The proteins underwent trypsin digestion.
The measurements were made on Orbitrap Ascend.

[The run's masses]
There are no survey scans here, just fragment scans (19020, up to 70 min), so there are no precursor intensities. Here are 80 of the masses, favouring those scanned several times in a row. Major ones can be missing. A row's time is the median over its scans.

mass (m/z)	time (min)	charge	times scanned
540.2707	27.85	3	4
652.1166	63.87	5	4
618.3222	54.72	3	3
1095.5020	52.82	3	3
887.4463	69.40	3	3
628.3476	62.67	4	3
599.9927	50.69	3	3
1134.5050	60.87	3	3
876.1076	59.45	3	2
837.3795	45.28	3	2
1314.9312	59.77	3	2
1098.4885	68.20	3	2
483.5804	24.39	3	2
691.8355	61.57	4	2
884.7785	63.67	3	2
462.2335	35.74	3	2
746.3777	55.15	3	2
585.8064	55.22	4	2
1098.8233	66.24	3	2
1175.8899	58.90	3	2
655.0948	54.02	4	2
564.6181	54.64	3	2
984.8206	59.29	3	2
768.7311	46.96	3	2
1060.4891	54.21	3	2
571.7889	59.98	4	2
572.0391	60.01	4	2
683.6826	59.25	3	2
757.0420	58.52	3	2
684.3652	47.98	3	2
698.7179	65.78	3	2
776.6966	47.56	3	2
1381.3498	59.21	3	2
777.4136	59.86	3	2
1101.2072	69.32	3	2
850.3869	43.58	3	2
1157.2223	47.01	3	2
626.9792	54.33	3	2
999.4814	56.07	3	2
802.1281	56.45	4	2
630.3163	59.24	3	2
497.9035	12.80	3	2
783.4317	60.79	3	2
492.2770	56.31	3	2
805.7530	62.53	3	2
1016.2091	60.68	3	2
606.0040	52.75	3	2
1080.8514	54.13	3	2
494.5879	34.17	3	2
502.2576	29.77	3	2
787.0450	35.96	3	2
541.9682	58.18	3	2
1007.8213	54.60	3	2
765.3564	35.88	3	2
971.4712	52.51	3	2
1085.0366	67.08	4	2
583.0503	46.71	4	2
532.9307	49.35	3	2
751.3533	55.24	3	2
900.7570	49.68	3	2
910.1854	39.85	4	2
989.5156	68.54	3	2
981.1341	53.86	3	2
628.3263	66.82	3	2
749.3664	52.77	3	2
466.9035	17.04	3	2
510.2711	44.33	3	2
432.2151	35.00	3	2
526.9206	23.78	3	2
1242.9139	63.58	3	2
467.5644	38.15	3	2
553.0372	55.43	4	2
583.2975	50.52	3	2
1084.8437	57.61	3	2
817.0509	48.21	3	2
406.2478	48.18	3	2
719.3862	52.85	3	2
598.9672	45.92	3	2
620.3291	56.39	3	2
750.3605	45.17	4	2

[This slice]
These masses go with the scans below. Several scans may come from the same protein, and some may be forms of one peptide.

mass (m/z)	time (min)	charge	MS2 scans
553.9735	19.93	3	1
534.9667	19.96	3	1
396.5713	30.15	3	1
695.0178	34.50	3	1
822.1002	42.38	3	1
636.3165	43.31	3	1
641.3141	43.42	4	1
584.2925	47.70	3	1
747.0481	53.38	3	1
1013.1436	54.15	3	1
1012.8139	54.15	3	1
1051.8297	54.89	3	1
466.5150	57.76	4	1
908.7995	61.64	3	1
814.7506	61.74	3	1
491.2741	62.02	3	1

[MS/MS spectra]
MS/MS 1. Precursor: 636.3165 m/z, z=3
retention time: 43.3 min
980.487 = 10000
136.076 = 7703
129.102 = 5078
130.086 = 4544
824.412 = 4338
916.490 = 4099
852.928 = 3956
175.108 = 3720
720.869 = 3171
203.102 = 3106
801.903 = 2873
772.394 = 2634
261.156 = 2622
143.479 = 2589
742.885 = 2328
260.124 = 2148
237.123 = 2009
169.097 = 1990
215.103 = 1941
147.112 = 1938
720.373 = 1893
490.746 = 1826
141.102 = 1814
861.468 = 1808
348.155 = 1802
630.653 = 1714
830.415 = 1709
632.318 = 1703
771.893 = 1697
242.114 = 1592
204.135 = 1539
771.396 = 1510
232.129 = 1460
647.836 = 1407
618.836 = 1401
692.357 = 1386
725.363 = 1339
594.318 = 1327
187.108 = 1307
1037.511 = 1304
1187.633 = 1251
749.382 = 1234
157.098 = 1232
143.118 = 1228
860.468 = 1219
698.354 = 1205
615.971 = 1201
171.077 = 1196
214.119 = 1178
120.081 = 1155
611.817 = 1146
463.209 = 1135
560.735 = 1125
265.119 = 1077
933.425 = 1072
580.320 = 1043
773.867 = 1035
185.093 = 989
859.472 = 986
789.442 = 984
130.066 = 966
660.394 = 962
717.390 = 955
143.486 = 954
Candidate: unassigned

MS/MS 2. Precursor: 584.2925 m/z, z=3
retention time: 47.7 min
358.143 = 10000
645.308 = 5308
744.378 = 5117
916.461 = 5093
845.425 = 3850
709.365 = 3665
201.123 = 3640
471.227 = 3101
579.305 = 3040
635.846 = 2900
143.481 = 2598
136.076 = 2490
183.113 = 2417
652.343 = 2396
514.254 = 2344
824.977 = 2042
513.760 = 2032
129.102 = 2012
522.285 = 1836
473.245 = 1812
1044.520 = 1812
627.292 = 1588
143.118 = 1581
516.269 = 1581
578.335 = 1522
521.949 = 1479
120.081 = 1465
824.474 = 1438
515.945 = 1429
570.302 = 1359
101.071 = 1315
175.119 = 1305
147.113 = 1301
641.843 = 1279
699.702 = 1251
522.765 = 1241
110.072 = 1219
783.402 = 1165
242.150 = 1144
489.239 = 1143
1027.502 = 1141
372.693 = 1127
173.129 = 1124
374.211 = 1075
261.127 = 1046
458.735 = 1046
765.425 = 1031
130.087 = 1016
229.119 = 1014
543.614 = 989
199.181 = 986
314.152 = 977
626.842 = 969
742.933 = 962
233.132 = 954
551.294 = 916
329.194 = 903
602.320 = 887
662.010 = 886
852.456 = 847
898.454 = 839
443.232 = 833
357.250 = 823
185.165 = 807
Candidate: unassigned

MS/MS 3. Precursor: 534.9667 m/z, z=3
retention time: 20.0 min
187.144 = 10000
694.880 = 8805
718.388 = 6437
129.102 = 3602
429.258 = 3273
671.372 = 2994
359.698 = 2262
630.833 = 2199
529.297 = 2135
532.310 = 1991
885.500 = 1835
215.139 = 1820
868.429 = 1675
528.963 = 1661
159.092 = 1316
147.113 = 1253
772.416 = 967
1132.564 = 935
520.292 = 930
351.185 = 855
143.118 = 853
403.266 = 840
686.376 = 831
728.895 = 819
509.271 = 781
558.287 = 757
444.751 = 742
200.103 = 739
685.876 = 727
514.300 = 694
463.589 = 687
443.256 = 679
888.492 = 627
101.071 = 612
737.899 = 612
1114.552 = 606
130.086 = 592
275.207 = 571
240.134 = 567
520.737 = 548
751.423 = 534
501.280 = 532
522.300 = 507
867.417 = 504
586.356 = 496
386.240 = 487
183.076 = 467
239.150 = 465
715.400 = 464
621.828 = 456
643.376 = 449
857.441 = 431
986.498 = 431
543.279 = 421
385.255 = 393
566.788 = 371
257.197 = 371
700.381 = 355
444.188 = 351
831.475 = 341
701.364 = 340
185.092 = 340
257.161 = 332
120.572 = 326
Candidate: TLDIKPGYEDKVPK (good, 85%); else anything else (speculative, 15%)
What each peak is: 147.113 -> y1, 586.356 -> y5, 715.400 -> y6, 694.880 -> y12^2, 463.589 -> y12^3, 751.423 -> y13^2, 215.139 -> b2, 443.256 -> b4, 888.492 -> b8, 444.751 -> b8^2, 509.271 -> b9^2, 1132.564 -> b10, 566.788 -> b10^2, 630.833 -> b11^2, 728.895 -> b13^2, 129.102 -> y1-18, 130.086 -> y1-17, 685.876 -> y12-18^2, 686.376 -> y12-17^2, 1114.552 -> b10-18, 621.828 -> b11-18^2, 671.372 -> b12-18^2, 187.144 -> a2, 528.963 -> p-18^3, 529.297 -> p-17^3

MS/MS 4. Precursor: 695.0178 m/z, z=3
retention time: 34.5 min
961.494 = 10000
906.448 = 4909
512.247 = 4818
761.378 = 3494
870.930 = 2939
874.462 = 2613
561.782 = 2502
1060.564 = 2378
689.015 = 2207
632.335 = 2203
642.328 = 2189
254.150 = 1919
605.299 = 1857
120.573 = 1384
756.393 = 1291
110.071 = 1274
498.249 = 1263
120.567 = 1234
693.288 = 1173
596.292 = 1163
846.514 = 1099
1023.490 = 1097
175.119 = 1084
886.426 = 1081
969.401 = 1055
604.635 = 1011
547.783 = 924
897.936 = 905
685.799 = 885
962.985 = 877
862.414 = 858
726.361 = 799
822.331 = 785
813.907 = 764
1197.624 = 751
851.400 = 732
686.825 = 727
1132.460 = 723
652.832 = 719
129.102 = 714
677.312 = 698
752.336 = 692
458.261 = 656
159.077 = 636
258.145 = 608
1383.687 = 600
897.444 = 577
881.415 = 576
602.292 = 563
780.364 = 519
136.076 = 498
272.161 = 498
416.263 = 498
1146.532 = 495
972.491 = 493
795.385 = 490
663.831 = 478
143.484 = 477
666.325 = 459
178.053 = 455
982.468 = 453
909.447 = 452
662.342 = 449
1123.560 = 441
Candidate: no reliable match

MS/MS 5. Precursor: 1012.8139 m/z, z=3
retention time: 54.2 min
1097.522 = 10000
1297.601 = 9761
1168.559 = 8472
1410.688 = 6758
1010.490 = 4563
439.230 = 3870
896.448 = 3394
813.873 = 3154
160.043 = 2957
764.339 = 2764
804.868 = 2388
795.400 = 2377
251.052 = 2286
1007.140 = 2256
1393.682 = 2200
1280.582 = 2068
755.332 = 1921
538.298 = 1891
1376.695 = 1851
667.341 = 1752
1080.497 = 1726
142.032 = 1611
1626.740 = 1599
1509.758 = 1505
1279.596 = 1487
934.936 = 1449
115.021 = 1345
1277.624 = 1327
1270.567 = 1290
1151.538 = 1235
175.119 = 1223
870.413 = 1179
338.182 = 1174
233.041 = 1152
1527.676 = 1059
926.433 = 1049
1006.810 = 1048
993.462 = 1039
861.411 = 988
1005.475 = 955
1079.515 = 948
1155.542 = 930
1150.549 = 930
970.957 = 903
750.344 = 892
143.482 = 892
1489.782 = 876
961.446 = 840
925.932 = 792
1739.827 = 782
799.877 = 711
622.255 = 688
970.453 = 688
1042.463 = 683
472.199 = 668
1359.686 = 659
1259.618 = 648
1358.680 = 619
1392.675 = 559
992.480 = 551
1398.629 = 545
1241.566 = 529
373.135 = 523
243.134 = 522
Candidate: not identified

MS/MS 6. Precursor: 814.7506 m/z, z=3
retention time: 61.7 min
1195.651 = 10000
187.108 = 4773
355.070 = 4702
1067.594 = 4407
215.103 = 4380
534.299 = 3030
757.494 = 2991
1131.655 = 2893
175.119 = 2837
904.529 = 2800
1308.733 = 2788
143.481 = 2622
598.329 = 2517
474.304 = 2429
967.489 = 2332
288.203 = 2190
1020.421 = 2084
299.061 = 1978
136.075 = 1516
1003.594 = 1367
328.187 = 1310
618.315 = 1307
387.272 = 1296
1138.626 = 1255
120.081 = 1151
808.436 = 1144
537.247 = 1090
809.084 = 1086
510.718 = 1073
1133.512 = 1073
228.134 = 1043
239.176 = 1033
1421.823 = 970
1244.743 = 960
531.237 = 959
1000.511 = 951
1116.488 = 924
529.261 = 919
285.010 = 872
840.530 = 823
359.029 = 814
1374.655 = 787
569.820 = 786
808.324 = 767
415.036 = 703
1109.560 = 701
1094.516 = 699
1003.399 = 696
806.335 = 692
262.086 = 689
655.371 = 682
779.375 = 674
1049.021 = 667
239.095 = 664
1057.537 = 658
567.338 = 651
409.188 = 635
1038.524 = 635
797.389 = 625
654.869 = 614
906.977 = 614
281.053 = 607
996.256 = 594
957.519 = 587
Candidate: no peptide assigned

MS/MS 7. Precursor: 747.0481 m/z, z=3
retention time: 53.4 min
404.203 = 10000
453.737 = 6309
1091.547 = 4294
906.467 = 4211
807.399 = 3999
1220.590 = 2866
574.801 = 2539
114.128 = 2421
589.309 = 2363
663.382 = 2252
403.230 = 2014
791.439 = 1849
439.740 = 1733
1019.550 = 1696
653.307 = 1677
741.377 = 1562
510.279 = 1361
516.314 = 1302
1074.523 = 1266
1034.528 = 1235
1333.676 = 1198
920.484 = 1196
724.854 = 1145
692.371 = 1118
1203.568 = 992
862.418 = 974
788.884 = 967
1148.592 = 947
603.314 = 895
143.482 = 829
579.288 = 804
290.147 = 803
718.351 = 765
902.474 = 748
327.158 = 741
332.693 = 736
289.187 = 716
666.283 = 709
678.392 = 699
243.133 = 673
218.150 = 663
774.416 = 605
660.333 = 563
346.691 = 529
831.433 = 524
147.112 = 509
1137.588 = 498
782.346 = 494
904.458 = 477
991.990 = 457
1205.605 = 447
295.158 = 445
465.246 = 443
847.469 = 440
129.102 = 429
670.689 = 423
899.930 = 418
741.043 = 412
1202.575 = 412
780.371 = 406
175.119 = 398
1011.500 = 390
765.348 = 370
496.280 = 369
Candidate: no confident match

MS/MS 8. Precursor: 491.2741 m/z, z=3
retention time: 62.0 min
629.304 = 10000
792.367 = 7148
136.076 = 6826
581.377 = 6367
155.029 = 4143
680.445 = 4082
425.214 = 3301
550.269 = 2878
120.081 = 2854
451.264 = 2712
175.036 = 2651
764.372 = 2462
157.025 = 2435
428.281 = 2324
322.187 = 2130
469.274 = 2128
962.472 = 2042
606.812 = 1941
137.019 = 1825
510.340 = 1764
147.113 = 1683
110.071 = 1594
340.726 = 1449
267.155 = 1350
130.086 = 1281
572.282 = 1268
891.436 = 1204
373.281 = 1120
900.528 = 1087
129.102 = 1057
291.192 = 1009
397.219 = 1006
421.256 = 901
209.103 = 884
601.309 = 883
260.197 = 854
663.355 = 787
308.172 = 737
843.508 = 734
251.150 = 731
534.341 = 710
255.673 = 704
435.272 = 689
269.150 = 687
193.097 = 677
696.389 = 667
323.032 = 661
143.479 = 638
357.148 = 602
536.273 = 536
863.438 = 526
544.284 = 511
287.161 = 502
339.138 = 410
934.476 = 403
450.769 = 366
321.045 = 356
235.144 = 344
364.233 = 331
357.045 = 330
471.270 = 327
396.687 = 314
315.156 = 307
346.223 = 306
Candidate: no reliable match

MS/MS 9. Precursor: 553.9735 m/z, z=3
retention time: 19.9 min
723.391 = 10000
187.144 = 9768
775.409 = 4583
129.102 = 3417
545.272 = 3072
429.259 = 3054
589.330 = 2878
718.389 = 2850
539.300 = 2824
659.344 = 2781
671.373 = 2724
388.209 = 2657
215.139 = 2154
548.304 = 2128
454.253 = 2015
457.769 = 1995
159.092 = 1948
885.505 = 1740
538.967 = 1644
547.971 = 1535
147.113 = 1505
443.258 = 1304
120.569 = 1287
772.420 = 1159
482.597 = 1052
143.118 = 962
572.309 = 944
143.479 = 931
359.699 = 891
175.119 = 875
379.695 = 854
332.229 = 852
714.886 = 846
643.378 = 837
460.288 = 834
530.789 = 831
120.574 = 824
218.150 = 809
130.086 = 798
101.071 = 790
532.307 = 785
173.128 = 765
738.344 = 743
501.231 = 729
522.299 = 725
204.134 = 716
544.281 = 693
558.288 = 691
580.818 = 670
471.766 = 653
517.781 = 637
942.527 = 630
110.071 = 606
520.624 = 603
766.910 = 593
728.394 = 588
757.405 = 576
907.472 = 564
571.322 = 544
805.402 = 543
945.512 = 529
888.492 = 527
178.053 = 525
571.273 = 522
Candidate: TLDIKPGYEDK(+57.02)VPK (speculative, 25%); else TLDIKPGYED(+57.02)KVPK (speculative, 10%); else anything else (fair, 65%)
The site of the modification is ambiguous.
What each peak is (first sequence): 147.113 -> y1, 643.378 -> y5, 772.420 -> y6, 545.272 -> y9^2, 723.391 -> y12^2, 482.597 -> y12^3, 215.139 -> b2, 443.258 -> b4, 888.492 -> b8, 659.344 -> b11^2, 757.405 -> b13^2, 129.102 -> y1-18, 130.086 -> y1-17, 714.886 -> y12-17^2, 187.144 -> a2, 547.971 -> p-18^3, 548.304 -> p-17^3

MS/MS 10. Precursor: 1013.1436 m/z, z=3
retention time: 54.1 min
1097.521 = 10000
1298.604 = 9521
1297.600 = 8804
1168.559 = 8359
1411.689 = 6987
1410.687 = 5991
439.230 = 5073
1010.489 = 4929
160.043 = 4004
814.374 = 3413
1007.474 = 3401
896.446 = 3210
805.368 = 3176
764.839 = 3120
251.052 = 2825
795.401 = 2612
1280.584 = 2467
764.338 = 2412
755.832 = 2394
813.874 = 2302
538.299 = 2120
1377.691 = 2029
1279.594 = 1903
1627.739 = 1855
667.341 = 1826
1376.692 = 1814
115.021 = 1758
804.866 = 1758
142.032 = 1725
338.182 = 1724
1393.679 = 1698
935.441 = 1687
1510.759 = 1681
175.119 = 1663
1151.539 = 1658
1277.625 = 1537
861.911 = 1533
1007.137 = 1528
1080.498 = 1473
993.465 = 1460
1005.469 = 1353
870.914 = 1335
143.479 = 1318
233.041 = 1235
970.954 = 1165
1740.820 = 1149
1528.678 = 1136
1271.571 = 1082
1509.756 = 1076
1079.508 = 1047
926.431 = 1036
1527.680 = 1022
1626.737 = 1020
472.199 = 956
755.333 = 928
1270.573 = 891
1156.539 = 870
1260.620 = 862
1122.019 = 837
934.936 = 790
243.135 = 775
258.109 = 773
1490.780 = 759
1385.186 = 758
Candidate: unassigned

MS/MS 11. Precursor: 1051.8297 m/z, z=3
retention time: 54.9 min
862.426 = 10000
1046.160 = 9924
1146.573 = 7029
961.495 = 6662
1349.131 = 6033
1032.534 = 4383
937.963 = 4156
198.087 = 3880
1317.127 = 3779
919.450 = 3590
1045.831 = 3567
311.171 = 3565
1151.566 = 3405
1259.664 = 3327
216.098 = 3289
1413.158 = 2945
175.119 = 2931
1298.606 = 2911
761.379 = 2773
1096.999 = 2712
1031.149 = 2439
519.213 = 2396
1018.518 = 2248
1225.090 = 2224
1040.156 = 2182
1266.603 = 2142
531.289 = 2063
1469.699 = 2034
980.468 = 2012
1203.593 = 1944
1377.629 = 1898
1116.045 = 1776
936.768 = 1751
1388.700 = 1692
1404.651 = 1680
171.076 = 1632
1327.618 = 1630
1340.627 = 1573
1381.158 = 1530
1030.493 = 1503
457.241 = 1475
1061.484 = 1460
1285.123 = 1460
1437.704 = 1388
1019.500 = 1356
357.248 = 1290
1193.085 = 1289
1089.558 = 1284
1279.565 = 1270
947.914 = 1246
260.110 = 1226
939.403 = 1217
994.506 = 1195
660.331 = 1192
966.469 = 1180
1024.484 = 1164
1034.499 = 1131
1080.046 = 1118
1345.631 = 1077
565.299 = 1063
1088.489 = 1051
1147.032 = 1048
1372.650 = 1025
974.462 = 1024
Candidate: unidentified

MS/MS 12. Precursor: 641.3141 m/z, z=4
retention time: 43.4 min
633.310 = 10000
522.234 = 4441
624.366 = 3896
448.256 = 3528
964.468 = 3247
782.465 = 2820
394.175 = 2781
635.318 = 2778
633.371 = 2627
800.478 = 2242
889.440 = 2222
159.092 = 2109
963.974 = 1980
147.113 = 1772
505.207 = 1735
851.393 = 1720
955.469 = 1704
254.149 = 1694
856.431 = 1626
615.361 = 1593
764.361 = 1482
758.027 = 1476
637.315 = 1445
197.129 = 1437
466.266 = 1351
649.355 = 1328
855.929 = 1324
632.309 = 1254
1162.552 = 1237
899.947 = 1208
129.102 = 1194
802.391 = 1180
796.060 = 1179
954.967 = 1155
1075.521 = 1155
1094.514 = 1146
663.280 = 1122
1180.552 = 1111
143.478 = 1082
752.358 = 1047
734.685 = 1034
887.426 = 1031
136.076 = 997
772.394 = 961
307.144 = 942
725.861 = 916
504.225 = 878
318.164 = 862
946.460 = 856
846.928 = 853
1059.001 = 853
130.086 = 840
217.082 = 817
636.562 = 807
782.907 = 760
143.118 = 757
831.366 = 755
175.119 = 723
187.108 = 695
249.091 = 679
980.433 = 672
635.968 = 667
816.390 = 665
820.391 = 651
Candidate: no confident match

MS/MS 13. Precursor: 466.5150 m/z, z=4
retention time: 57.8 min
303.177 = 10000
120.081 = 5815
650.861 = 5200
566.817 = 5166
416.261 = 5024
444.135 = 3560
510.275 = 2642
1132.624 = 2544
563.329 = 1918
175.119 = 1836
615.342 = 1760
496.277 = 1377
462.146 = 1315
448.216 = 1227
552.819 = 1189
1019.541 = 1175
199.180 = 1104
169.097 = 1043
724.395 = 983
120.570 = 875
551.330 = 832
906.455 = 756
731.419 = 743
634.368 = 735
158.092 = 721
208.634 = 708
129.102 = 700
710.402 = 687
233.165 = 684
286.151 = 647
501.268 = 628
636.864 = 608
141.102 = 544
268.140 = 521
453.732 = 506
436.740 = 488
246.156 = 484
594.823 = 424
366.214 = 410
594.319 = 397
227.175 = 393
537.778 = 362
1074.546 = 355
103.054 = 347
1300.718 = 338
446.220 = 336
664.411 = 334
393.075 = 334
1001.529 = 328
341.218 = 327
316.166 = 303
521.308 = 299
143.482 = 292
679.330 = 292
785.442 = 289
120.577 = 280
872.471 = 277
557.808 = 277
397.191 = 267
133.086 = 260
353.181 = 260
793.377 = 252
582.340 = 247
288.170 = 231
Candidate: none found

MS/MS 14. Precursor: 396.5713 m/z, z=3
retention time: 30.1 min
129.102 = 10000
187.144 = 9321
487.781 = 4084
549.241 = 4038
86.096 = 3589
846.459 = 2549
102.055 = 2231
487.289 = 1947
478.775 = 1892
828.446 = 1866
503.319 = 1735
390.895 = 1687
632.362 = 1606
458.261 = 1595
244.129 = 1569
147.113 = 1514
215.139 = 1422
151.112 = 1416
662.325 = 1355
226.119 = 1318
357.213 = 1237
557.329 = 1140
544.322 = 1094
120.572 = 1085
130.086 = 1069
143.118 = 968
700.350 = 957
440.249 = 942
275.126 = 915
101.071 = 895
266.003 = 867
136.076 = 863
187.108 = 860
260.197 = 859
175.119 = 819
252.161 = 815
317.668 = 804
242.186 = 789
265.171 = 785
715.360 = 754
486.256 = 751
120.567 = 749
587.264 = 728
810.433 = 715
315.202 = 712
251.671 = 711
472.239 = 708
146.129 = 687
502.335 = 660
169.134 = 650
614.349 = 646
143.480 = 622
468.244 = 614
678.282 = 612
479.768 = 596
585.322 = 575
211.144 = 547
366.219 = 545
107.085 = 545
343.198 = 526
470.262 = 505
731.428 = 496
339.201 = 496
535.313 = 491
Candidate: TLDDKLK(+57.02)GLK (speculative, 35%); else anything else (fair, 65%)
What each peak is: 147.113 -> y1, 260.197 -> y2, 502.335 -> y4, 251.671 -> y4^2, 487.289 -> y8^2, 215.139 -> b2, 129.102 -> y1-18, 130.086 -> y1-17, 242.186 -> y2-18, 478.775 -> y8-17^2, 535.313 -> y9-17^2, 187.144 -> a2, 390.895 -> p-17^3, 357.213 -> internal-DKL, 472.239 -> internal-LDDK, 86.096 -> L/I immonium

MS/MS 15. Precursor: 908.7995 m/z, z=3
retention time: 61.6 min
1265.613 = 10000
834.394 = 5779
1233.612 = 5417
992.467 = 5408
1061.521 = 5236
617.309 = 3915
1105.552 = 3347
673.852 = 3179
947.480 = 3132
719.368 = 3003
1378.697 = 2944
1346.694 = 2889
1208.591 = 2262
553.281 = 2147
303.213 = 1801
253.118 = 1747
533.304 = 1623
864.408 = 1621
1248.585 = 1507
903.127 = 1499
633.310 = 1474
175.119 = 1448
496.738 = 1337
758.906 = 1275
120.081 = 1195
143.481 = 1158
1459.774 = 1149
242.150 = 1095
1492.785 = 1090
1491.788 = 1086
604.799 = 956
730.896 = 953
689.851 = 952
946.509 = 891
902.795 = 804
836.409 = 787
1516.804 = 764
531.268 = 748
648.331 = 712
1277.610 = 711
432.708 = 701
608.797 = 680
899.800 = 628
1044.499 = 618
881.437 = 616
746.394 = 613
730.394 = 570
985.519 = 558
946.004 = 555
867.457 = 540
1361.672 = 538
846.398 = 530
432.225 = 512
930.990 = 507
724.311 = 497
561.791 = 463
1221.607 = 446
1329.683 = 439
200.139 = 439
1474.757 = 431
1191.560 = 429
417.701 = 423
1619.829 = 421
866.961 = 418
Candidate: MIIYTTPTALILEEQGERVEFDR (speculative, 30%); else anything else (fair, 70%)
What each peak is: 175.119 -> y1, 1619.829 -> y13, 866.961 -> y14^2, 902.795 -> p-18^3, 903.127 -> p-17^3, 120.081 -> F immonium, 867.457 -> y14^2 M+1

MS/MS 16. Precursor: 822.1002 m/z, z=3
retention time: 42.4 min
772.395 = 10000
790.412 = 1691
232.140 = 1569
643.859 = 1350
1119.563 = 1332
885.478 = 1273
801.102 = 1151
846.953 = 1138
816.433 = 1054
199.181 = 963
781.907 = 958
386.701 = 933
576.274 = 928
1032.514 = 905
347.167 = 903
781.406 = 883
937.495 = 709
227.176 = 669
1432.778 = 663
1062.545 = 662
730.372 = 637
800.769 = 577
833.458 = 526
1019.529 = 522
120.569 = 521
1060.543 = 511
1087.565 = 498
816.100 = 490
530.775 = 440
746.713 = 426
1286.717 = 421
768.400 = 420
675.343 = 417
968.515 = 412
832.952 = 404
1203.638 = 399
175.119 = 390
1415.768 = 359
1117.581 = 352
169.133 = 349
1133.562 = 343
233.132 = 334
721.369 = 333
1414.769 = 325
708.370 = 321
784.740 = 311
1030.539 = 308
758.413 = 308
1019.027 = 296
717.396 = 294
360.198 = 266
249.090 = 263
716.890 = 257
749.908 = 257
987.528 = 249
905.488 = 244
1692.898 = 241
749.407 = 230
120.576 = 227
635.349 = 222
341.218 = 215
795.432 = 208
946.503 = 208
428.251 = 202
Candidate: unknown

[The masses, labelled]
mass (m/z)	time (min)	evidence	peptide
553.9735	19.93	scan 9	TLDIKPGYEDK(+57.02)VPK (only a guess)
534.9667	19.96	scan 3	TLDIKPGYEDKVPK
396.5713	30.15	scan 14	TLDDKLK(+57.02)GLK (only a guess)
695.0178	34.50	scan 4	unassigned
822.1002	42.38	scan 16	unassigned
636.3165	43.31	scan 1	unassigned
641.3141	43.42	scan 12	unassigned
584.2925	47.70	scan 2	unassigned
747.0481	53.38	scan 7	unassigned
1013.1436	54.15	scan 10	unassigned
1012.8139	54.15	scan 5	unassigned
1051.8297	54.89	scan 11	unassigned
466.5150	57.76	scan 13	unassigned
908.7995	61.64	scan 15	MIIYTTPTALILEEQGERVEFDR (only a guess)
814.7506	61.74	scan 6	unassigned
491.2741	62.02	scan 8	unassigned